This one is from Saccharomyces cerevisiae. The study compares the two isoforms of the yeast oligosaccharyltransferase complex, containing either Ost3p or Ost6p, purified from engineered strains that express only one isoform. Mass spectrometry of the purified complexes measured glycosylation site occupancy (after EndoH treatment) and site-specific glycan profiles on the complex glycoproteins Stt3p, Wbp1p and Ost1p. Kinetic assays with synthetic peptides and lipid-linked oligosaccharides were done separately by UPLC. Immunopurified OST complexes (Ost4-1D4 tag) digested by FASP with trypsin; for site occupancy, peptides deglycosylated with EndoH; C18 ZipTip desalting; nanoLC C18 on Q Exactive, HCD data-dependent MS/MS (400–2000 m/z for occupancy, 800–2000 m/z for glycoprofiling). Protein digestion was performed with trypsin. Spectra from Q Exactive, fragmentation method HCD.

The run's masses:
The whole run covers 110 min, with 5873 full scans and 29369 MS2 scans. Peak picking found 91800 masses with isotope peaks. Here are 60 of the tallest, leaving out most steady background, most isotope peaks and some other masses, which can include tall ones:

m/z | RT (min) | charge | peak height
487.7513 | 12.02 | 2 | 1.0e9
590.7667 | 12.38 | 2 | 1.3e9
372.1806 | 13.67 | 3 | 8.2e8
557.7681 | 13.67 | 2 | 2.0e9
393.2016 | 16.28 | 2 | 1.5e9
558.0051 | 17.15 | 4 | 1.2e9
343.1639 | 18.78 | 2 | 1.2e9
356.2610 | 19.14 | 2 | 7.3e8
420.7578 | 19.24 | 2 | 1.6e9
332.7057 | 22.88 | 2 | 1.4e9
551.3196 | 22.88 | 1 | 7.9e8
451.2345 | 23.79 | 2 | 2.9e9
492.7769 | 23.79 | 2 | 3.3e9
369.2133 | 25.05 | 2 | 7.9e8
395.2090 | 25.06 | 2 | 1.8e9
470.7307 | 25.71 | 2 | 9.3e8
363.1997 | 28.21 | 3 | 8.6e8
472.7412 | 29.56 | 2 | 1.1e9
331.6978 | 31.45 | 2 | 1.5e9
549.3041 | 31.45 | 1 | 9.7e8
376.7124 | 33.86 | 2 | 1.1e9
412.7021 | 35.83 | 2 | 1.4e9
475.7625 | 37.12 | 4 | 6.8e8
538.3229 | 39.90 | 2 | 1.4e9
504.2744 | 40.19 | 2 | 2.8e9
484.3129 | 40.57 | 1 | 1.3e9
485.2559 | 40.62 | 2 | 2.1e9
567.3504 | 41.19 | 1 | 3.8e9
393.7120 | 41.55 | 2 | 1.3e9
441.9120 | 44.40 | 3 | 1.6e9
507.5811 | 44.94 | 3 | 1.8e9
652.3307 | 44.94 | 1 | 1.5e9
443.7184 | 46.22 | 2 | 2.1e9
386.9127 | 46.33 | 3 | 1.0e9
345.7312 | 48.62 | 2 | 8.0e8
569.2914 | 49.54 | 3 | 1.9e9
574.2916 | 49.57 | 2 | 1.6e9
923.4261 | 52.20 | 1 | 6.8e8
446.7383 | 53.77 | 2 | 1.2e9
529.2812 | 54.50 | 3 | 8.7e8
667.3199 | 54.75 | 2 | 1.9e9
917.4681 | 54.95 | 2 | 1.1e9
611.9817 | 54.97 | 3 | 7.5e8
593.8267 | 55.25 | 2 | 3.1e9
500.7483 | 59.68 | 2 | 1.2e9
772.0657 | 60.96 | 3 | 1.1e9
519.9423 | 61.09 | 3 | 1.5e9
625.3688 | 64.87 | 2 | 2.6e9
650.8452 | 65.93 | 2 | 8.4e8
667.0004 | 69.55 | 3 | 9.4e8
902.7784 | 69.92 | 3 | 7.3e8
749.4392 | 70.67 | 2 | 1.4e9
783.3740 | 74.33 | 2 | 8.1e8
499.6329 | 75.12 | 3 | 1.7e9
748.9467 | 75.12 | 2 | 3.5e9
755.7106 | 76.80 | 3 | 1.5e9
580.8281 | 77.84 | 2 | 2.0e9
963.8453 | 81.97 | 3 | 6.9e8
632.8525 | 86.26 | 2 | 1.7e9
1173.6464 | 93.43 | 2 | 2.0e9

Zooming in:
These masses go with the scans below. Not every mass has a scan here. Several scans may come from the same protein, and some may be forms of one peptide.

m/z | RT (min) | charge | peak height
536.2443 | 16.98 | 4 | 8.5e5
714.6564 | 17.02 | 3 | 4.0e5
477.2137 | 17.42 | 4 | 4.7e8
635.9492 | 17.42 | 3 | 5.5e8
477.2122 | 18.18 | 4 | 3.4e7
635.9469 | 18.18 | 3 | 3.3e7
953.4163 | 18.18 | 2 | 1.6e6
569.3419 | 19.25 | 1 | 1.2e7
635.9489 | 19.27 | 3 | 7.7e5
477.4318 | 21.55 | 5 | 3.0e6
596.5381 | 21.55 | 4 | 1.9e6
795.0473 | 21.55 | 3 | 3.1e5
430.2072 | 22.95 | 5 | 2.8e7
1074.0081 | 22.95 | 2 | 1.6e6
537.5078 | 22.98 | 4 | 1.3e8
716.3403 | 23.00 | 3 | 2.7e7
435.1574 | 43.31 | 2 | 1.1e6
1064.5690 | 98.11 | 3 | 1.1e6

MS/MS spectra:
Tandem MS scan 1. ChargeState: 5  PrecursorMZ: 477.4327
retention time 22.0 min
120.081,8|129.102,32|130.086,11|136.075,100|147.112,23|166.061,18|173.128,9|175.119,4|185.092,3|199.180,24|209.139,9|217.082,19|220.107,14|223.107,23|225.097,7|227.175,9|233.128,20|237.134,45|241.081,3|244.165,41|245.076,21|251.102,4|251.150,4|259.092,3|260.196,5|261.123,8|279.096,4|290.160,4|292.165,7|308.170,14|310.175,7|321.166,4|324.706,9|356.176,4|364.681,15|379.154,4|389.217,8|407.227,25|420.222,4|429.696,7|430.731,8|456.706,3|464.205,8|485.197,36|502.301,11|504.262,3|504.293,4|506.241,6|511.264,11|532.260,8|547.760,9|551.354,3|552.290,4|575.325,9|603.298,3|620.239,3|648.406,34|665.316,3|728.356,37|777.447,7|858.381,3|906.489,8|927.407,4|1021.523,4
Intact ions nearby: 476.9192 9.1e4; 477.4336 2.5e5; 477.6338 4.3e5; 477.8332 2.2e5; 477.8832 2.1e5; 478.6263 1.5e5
Call: VHAVHSHADGTSYDEEPYKIK (prob. 0.99)
Labelled peaks: 147.112 [y1], 260.196 [y2], 551.354 [y4], 648.406 [y5], 324.706 [y5++], 777.447 [y6], 906.489 [y7], 1021.523 [y8], 511.264 [y8++], 237.134 [b2], 308.170 [b3], 420.222 [b8++], 506.241 [b10++], 129.102 [y1-H2O], 130.086 [y1-NH3], 290.160 [b3-H2O], 547.760 [b11-H2O++], 209.139 [a2], 389.217 [internal-PYK], 502.301 [internal-PYKI], 136.075 [immonium Y]

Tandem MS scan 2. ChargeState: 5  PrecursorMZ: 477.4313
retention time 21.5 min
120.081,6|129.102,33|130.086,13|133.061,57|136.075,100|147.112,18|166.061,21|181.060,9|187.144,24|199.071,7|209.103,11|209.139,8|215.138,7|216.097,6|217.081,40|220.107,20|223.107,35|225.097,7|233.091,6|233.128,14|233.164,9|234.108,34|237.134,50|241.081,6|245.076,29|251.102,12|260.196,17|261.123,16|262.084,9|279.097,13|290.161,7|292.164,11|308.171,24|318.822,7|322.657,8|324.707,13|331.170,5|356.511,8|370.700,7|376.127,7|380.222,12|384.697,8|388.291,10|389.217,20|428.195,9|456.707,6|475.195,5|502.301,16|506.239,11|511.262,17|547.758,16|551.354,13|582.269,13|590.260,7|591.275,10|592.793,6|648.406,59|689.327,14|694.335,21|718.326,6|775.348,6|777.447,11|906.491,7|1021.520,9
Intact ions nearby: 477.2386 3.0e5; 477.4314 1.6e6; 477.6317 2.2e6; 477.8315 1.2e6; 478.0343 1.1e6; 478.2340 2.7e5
The same precursor as scan 1. Shared peaks include scan 1's y2, y4, y5, y5++, y6, y7, y8 and y8++.
Call: VHAVHSHADGTSYDEEPYKIK (prob. 0.99)
Labelled peaks: 147.112 [y1], 260.196 [y2], 388.291 [y3], 551.354 [y4], 648.406 [y5], 324.707 [y5++], 777.447 [y6], 906.491 [y7], 1021.520 [y8], 511.262 [y8++], 592.793 [y9++], 237.134 [b2], 308.171 [b3], 384.697 [b7++], 318.822 [b9+++], 506.239 [b10++], 129.102 [y1-H2O], 130.086 [y1-NH3], 380.222 [y6-H2O++], 290.161 [b3-H2O], 547.758 [b11-H2O++], 591.275 [b12-H2O++], 209.139 [a2], 209.103 [internal-HA], 217.081 [internal-DE-CO], 223.107 [internal-SY-CO], 225.097 [internal-HS], 233.091 [internal-SY-H2O], 233.128 [internal-PY-CO], 245.076 [internal-DE], 251.102 [internal-SY], 261.123 [internal-PY], 279.097 [internal-YD], 292.164 [internal-YK], 389.217 [internal-PYK], 502.301 [internal-PYKI], 136.075 [immonium Y]

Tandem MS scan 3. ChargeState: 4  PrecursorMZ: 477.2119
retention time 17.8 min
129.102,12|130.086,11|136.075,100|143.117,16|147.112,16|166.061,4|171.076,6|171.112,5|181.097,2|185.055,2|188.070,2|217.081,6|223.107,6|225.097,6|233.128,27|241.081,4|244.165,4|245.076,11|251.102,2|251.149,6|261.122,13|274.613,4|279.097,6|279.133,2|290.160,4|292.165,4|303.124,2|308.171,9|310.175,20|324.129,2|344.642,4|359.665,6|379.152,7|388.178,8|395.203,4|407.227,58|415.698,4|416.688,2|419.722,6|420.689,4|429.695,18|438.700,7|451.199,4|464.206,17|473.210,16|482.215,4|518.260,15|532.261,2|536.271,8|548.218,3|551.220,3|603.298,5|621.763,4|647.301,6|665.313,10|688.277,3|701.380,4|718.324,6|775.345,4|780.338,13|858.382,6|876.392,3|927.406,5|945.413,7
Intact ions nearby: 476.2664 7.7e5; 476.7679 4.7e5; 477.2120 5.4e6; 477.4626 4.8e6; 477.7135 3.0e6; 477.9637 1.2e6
Call: AVHSHADGTSYDEEPYK (prob. 0.99)
Labelled peaks: 147.112 [y1], 310.175 [y2], 407.227 [y3], 536.271 [y4], 665.313 [y5], 780.338 [y6], 171.112 [b2], 308.171 [b3], 395.203 [b4], 532.261 [b5], 603.298 [b6], 718.324 [b7], 359.665 [b7++], 775.345 [b8], 388.178 [b8++], 876.392 [b9], 438.700 [b9++], 482.215 [b10++], 129.102 [y1-H2O], 130.086 [y1-NH3], 292.165 [y2-H2O], 518.260 [y4-H2O], 647.301 [y5-H2O], 290.160 [b3-H2O], 858.382 [b9-H2O], 429.695 [b9-H2O++], 945.413 [b10-H2O], 473.210 [b10-H2O++], 143.117 [a2], 217.081 [internal-DE-CO], 223.107 [internal-SY-CO], 225.097 [internal-HS], 233.128 [internal-PY-CO], 245.076 [internal-DE], 251.102 [internal-SY], 261.122 [internal-PY], 279.097 [internal-YD], 324.129 [internal-HAD], 136.075 [immonium Y]

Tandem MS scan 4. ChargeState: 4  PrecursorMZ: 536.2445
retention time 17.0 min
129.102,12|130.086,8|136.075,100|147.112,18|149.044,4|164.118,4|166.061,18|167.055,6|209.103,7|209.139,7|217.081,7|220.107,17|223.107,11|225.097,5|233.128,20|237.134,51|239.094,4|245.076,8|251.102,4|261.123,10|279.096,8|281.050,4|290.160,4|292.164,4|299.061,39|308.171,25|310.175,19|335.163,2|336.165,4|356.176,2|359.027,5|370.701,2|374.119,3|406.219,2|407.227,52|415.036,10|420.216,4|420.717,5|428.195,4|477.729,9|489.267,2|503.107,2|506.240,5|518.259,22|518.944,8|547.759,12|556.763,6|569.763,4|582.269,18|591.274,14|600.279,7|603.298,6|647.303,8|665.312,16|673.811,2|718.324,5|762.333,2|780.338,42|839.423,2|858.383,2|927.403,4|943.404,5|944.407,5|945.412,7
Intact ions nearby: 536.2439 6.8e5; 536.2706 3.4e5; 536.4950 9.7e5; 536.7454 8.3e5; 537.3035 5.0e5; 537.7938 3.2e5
Against scan 3, this peptide measures about 236.13 Da heavier. Shared peaks include scan 3's y1, y2, y3, y5 and y6. Moved by the same mass, divided by the ion's charge: scan 3's b6 to 839.423 (b8 here), b7++ to 477.729 (b9++ here), b8++ to 506.240 (b10++ here), b9++ to 556.763 (b11++ here), b10++ to 600.279 (b12++ here).
Call: VHAVHSHADGTSYDEEPYK (prob. 0.99)
Labelled peaks: 147.112 [y1], 310.175 [y2], 407.227 [y3], 665.312 [y5], 780.338 [y6], 943.404 [y7], 237.134 [b2], 308.171 [b3], 839.423 [b8], 420.216 [b8++], 477.729 [b9++], 506.240 [b10++], 556.763 [b11++], 600.279 [b12++], 129.102 [y1-H2O], 130.086 [y1-NH3], 292.164 [y2-H2O], 518.259 [y4-H2O], 647.303 [y5-H2O], 762.333 [y6-H2O], 944.407 [y17-H2O++], 290.160 [b3-H2O], 547.759 [b11-H2O++], 591.274 [b12-H2O++], 209.139 [a2], 209.103 [internal-HA], 217.081 [internal-DE-CO], 223.107 [internal-SY-CO], 225.097 [internal-HS], 233.128 [internal-PY-CO], 245.076 [internal-DE], 251.102 [internal-SY], 261.123 [internal-PY], 279.096 [internal-YD], 374.119 [internal-DEE], 136.075 [immonium Y]

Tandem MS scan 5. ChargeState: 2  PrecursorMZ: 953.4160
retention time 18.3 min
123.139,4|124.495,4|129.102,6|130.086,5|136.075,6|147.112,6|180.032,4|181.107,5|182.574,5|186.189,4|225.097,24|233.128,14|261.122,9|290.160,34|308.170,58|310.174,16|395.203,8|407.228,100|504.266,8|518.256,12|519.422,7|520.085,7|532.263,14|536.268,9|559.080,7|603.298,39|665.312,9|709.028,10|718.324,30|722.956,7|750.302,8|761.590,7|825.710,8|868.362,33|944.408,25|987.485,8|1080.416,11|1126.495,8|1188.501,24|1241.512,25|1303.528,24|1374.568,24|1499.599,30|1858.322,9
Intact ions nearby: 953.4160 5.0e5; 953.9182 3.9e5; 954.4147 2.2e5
Same neutral mass as scan 3, at another charge. The peaks in common include that scan's b5, b6, b7, y1, y2, y3, y4 and y5.
Call: AVHSHADGTSYDEEPYK (prob. 0.99)
Labelled peaks: 147.112 [y1], 310.174 [y2], 407.228 [y3], 536.268 [y4], 665.312 [y5], 1188.501 [y10], 1303.528 [y11], 1374.568 [y12], 868.362 [y15++], 308.170 [b3], 395.203 [b4], 532.263 [b5], 603.298 [b6], 718.324 [b7], 1126.495 [b11], 1241.512 [b12], 1499.599 [b14], 750.302 [b14++], 129.102 [y1-H2O], 130.086 [y1-NH3], 518.256 [y4-H2O], 290.160 [b3-H2O], 504.266 [a5], 944.408 [prec-H2O++], 225.097 [internal-HS], 233.128 [internal-PY-CO], 261.122 [internal-PY], 136.075 [immonium Y]

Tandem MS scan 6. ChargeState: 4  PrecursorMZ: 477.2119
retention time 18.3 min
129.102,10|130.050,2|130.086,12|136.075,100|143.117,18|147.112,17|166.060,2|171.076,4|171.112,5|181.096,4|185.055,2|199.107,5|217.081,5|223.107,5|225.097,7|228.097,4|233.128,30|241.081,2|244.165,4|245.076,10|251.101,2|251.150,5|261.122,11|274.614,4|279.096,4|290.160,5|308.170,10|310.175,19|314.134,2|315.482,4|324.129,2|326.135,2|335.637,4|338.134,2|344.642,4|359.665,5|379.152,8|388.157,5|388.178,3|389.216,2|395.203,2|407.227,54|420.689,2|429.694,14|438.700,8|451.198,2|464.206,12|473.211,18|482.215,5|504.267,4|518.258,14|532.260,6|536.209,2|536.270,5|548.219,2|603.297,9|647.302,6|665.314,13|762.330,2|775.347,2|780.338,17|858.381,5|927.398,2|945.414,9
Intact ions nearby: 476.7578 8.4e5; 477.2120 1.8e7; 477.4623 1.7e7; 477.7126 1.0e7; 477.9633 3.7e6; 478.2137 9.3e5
The same precursor as scan 3. Recurring here: that scan's b9++, b10++, y1, y2, y3, y4, y5 and y6.
Call: AVHSHADGTSYDEEPYK (prob. 0.99)
Labelled peaks: 147.112 [y1], 310.175 [y2], 407.227 [y3], 536.270 [y4], 665.314 [y5], 780.338 [y6], 171.112 [b2], 308.170 [b3], 395.203 [b4], 532.260 [b5], 603.297 [b6], 359.665 [b7++], 775.347 [b8], 388.178 [b8++], 438.700 [b9++], 482.215 [b10++], 129.102 [y1-H2O], 130.086 [y1-NH3], 389.216 [y3-H2O], 518.258 [y4-H2O], 647.302 [y5-H2O], 762.330 [y6-H2O], 290.160 [b3-H2O], 858.381 [b9-H2O], 429.694 [b9-H2O++], 945.414 [b10-H2O], 473.211 [b10-H2O++], 143.117 [a2], 504.267 [a5], 217.081 [internal-DE-CO], 223.107 [internal-SY-CO], 225.097 [internal-HS], 233.128 [internal-PY-CO], 245.076 [internal-DE], 251.101 [internal-SY], 261.122 [internal-PY], 279.096 [internal-YD], 324.129 [internal-HAD], 136.075 [immonium Y]

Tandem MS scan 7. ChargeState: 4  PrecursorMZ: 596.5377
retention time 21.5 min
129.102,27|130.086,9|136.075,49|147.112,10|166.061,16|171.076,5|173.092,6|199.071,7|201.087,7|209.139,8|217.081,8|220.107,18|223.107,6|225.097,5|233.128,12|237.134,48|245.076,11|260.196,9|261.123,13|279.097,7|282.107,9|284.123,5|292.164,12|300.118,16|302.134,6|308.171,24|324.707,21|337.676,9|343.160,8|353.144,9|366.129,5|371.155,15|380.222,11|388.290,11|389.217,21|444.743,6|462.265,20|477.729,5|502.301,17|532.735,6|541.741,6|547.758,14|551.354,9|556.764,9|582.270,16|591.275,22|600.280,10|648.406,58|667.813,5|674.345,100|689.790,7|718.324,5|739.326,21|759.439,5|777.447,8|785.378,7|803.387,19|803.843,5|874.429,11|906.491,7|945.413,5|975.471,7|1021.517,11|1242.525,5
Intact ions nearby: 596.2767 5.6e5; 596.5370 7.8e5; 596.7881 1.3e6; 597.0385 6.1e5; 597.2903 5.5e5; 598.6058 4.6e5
Same neutral mass as scan 2, at another charge and at about the same time. The peaks in common include scan 2's y2, y3, y4, y5, y5++, y6, y7 and y8.
Call: VHAVHSHADGTSYDEEPYKIK (prob. 0.99)
Labelled peaks: 147.112 [y1], 260.196 [y2], 388.290 [y3], 551.354 [y4], 648.406 [y5], 324.707 [y5++], 777.447 [y6], 906.491 [y7], 1021.517 [y8], 237.134 [b2], 308.171 [b3], 477.729 [b9++], 556.764 [b11++], 600.280 [b12++], 739.326 [b14++], 803.843 [b15++], 129.102 [y1-H2O], 130.086 [y1-NH3], 759.439 [y6-H2O], 380.222 [y6-H2O++], 444.743 [y7-H2O++], 547.758 [b11-H2O++], 591.275 [b12-H2O++], 209.139 [a2], 217.081 [internal-DE-CO], 225.097 [internal-HS], 233.128 [internal-PY-CO], 245.076 [internal-DE], 261.123 [internal-PY], 279.097 [internal-YD], 292.164 [internal-YK], 366.129 [internal-SYD], 389.217 [internal-PYK], 502.301 [internal-PYKI], 136.075 [immonium Y]

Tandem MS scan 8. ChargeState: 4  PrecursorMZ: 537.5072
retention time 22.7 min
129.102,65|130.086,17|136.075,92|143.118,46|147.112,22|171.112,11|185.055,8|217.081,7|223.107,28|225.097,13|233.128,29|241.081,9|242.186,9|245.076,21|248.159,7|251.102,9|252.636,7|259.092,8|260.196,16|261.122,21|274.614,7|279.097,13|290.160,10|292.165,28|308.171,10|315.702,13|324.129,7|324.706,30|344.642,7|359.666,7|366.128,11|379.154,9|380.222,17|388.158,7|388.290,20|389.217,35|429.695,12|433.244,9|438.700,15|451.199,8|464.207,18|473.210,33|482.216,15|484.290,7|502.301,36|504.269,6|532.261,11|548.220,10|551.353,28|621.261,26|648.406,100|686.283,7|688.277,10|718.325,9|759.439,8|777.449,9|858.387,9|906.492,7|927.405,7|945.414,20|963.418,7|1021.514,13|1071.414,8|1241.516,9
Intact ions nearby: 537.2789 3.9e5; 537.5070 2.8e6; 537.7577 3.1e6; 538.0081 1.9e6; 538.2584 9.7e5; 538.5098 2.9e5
Relative to scan 2, the neutral mass is about 236.12 Da lighter. Shared peaks include that scan's y2, y3, y4, y5, y5++, y6, y7 and y8.
Call: AVHSHADGTSYDEEPYKIK (prob. 0.99)
Labelled peaks: 147.112 [y1], 260.196 [y2], 388.290 [y3], 551.353 [y4], 648.406 [y5], 324.706 [y5++], 777.449 [y6], 906.492 [y7], 1021.514 [y8], 171.112 [b2], 308.171 [b3], 532.261 [b5], 718.325 [b7], 359.666 [b7++], 438.700 [b9++], 963.418 [b10], 482.216 [b10++], 1241.516 [b12], 621.261 [b12++], 129.102 [y1-H2O], 130.086 [y1-NH3], 242.186 [y2-H2O], 759.439 [y6-H2O], 380.222 [y6-H2O++], 290.160 [b3-H2O], 858.387 [b9-H2O], 429.695 [b9-H2O++], 945.414 [b10-H2O], 473.210 [b10-H2O++], 143.118 [a2], 504.269 [a5], 217.081 [internal-DE-CO], 223.107 [internal-SY-CO], 225.097 [internal-HS], 233.128 [internal-PY-CO], 241.081 [internal-EE-H2O], 245.076 [internal-DE], 251.102 [internal-SY], 259.092 [internal-EE], 261.122 [internal-PY], 279.097 [internal-YD], 292.165 [internal-YK], 324.129 [internal-HAD], 366.128 [internal-SYD], 389.217 [internal-PYK], 502.301 [internal-PYKI], 136.075 [immonium Y]

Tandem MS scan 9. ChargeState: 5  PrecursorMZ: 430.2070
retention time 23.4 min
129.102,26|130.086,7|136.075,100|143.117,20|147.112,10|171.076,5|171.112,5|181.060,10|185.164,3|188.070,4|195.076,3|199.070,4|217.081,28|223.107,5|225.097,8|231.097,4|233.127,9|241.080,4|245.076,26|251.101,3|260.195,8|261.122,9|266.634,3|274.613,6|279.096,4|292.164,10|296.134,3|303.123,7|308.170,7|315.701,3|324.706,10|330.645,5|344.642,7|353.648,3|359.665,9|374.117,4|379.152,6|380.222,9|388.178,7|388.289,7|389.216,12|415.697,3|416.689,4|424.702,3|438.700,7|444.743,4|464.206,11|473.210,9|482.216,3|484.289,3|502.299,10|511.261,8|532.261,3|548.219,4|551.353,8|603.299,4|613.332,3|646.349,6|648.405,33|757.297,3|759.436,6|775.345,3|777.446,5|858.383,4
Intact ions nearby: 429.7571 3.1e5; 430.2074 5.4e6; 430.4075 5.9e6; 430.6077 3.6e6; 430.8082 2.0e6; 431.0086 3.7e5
Same neutral mass as scan 8, at another charge. Shared peaks include that scan's b10++, y1, y2, y3, y4, y5, y5++ and y6.
Call: AVHSHADGTSYDEEPYKIK (prob. 0.99)
Labelled peaks: 147.112 [y1], 260.195 [y2], 388.289 [y3], 551.353 [y4], 648.405 [y5], 324.706 [y5++], 777.446 [y6], 511.261 [y8++], 171.112 [b2], 308.170 [b3], 532.261 [b5], 266.634 [b5++], 603.299 [b6], 359.665 [b7++], 775.345 [b8], 388.178 [b8++], 438.700 [b9++], 482.216 [b10++], 129.102 [y1-H2O], 130.086 [y1-NH3], 759.436 [y6-H2O], 380.222 [y6-H2O++], 444.743 [y7-H2O++], 858.383 [b9-H2O], 473.210 [b10-H2O++], 143.117 [a2], 217.081 [internal-DE-CO], 223.107 [internal-SY-CO], 225.097 [internal-HS], 233.127 [internal-PY-CO], 245.076 [internal-DE], 251.101 [internal-SY], 261.122 [internal-PY], 279.096 [internal-YD], 292.164 [internal-YK], 296.134 [internal-SHA], 374.117 [internal-DEE], 389.216 [internal-PYK], 502.299 [internal-PYKI], 136.075 [immonium Y]

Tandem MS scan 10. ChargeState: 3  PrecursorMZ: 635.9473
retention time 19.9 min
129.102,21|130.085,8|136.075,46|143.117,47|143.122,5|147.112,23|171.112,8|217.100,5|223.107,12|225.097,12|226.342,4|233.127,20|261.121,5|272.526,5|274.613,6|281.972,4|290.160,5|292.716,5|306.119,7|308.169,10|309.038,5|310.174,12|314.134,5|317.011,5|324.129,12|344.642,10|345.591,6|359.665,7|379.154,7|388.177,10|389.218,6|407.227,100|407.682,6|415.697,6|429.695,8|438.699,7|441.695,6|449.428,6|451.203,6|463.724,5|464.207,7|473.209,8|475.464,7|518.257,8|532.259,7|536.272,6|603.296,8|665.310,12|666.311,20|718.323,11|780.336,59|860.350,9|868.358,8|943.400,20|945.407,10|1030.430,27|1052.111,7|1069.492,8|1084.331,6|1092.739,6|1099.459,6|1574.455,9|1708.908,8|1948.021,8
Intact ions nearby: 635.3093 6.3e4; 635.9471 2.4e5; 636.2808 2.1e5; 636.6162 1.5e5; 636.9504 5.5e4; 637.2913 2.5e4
The same neutral mass as scan 3, in a different charge state, but 2 min later. Recurring here: that scan's b8++, b9++, y1, y2, y3, y4, y5 and y6.
Call: AVHSHADGTSYDEEPYK (prob. 0.99)
Labelled peaks: 147.112 [y1], 310.174 [y2], 407.227 [y3], 536.272 [y4], 665.310 [y5], 780.336 [y6], 943.400 [y7], 1030.430 [y8], 868.358 [y15++], 171.112 [b2], 308.169 [b3], 532.259 [b5], 603.296 [b6], 718.323 [b7], 359.665 [b7++], 388.177 [b8++], 438.699 [b9++], 129.102 [y1-H2O], 130.085 [y1-NH3], 389.218 [y3-H2O], 518.257 [y4-H2O], 290.160 [b3-H2O], 429.695 [b9-H2O++], 945.407 [b10-H2O], 473.209 [b10-H2O++], 143.117 [a2], 225.097 [internal-HS], 233.127 [internal-PY-CO], 261.121 [internal-PY], 324.129 [internal-HAD], 136.075 [immonium Y]

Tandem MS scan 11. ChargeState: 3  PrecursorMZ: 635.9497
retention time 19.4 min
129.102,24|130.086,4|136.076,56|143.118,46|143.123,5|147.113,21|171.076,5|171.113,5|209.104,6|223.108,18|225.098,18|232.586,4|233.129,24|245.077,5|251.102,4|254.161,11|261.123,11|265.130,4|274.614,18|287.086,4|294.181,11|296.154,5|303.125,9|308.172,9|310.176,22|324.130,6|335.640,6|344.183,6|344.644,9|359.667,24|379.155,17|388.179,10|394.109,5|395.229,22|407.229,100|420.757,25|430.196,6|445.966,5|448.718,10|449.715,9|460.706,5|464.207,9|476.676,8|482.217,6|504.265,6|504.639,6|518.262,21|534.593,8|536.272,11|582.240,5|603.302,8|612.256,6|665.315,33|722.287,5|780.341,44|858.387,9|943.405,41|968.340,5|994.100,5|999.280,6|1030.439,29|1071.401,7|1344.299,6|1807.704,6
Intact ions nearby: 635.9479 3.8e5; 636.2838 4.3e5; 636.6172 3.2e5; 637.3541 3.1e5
The same precursor as scan 10. The peaks in common include that scan's y1, y2, y3, y4, y5, y6, y7 and y8.
Call: AVHSHADGTSYDEEPYK (prob. 0.99)
Labelled peaks: 147.113 [y1], 310.176 [y2], 407.229 [y3], 536.272 [y4], 665.315 [y5], 780.341 [y6], 943.405 [y7], 1030.439 [y8], 171.113 [b2], 308.172 [b3], 603.302 [b6], 359.667 [b7++], 388.179 [b8++], 482.217 [b10++], 129.102 [y1-H2O], 130.086 [y1-NH3], 518.262 [y4-H2O], 858.387 [b9-H2O], 612.256 [b12-H2O++], 143.118 [a2], 209.104 [internal-HA], 223.108 [internal-SY-CO], 225.098 [internal-HS], 233.129 [internal-PY-CO], 245.077 [internal-DE], 251.102 [internal-SY], 261.123 [internal-PY], 324.130 [internal-HAD], 136.076 [immonium Y]

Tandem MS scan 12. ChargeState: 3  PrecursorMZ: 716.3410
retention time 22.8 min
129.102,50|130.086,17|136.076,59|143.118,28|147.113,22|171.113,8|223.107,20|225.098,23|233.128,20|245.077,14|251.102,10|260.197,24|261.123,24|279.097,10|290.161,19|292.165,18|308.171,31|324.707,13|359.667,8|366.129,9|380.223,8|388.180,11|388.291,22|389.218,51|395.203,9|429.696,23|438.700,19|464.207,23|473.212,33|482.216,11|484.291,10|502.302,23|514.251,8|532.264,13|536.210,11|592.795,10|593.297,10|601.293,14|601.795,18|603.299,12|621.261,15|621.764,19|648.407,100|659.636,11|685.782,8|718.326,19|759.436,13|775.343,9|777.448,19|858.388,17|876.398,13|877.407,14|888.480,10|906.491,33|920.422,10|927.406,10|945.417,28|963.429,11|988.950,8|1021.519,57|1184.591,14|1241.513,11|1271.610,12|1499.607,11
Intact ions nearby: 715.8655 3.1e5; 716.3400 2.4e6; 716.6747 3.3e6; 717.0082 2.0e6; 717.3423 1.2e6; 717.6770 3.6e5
The same neutral mass as scan 8, at another charge and at about the same time. Shared peaks include that scan's y1, y2, y3, y5, y5++, y6, y7 and y8.
Call: AVHSHADGTSYDEEPYKIK (prob. 0.99)
Labelled peaks: 147.113 [y1], 260.197 [y2], 388.291 [y3], 648.407 [y5], 324.707 [y5++], 777.448 [y6], 906.491 [y7], 1021.519 [y8], 1184.591 [y9], 592.795 [y9++], 1271.610 [y10], 920.422 [y16++], 988.950 [y17++], 659.636 [y17+++], 171.113 [b2], 308.171 [b3], 395.203 [b4], 532.264 [b5], 603.299 [b6], 718.326 [b7], 359.667 [b7++], 775.343 [b8], 388.180 [b8++], 876.398 [b9], 438.700 [b9++], 963.429 [b10], 482.216 [b10++], 1241.513 [b12], 621.261 [b12++], 685.782 [b13++], 1499.607 [b14], 129.102 [y1-H2O], 130.086 [y1-NH3], 759.436 [y6-H2O], 380.223 [y6-H2O++], 888.480 [y7-H2O], 290.161 [b3-H2O], 514.251 [b5-H2O], 858.388 [b9-H2O], 429.696 [b9-H2O++], 945.417 [b10-H2O], 473.212 [b10-H2O++], 143.118 [a2], 223.107 [internal-SY-CO], 225.098 [internal-HS], 233.128 [internal-PY-CO], 245.077 [internal-DE], 251.102 [internal-SY], 261.123 [internal-PY], 279.097 [internal-YD], 292.165 [internal-YK], 366.129 [internal-SYD], 389.218 [internal-PYK], 502.302 [internal-PYKI], 136.076 [immonium Y], 593.297 [y9++ M+1], 621.764 [b12++ M+1], 877.407 [b9 M+1]

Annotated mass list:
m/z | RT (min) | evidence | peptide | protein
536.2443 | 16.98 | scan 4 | VHAVHSHADGTSYDEEPYK | WBP1
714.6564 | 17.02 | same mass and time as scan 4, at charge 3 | VHAVHSHADGTSYDEEPYK | WBP1
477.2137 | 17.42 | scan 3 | AVHSHADGTSYDEEPYK | WBP1
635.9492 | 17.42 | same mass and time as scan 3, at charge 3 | AVHSHADGTSYDEEPYK | WBP1
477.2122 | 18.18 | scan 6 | AVHSHADGTSYDEEPYK | WBP1
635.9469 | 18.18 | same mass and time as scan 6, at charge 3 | AVHSHADGTSYDEEPYK | WBP1
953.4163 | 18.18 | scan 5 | AVHSHADGTSYDEEPYK | WBP1
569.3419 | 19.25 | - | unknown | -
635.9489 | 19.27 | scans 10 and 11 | AVHSHADGTSYDEEPYK | WBP1
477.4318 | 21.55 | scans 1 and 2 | VHAVHSHADGTSYDEEPYKIK | WBP1
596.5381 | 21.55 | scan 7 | VHAVHSHADGTSYDEEPYKIK | WBP1
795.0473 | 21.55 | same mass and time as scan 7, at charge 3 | VHAVHSHADGTSYDEEPYKIK | WBP1
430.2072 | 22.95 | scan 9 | AVHSHADGTSYDEEPYKIK | WBP1
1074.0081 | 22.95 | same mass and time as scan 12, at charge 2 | AVHSHADGTSYDEEPYKIK | WBP1
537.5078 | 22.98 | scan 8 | AVHSHADGTSYDEEPYKIK | WBP1
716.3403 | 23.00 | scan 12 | AVHSHADGTSYDEEPYKIK | WBP1
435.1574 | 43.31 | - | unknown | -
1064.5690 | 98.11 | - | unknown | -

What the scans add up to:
- Scans 1, 2, 3, 4, 5, 6, 7, 8, 9, 10, 11 and 12: 4 peptides of Dolichyl-diphosphooligosaccharide--protein glycosyltransferase subunit WBP1 (WBP1, P33767). These scans cover residues 267-287 of its 430 residues.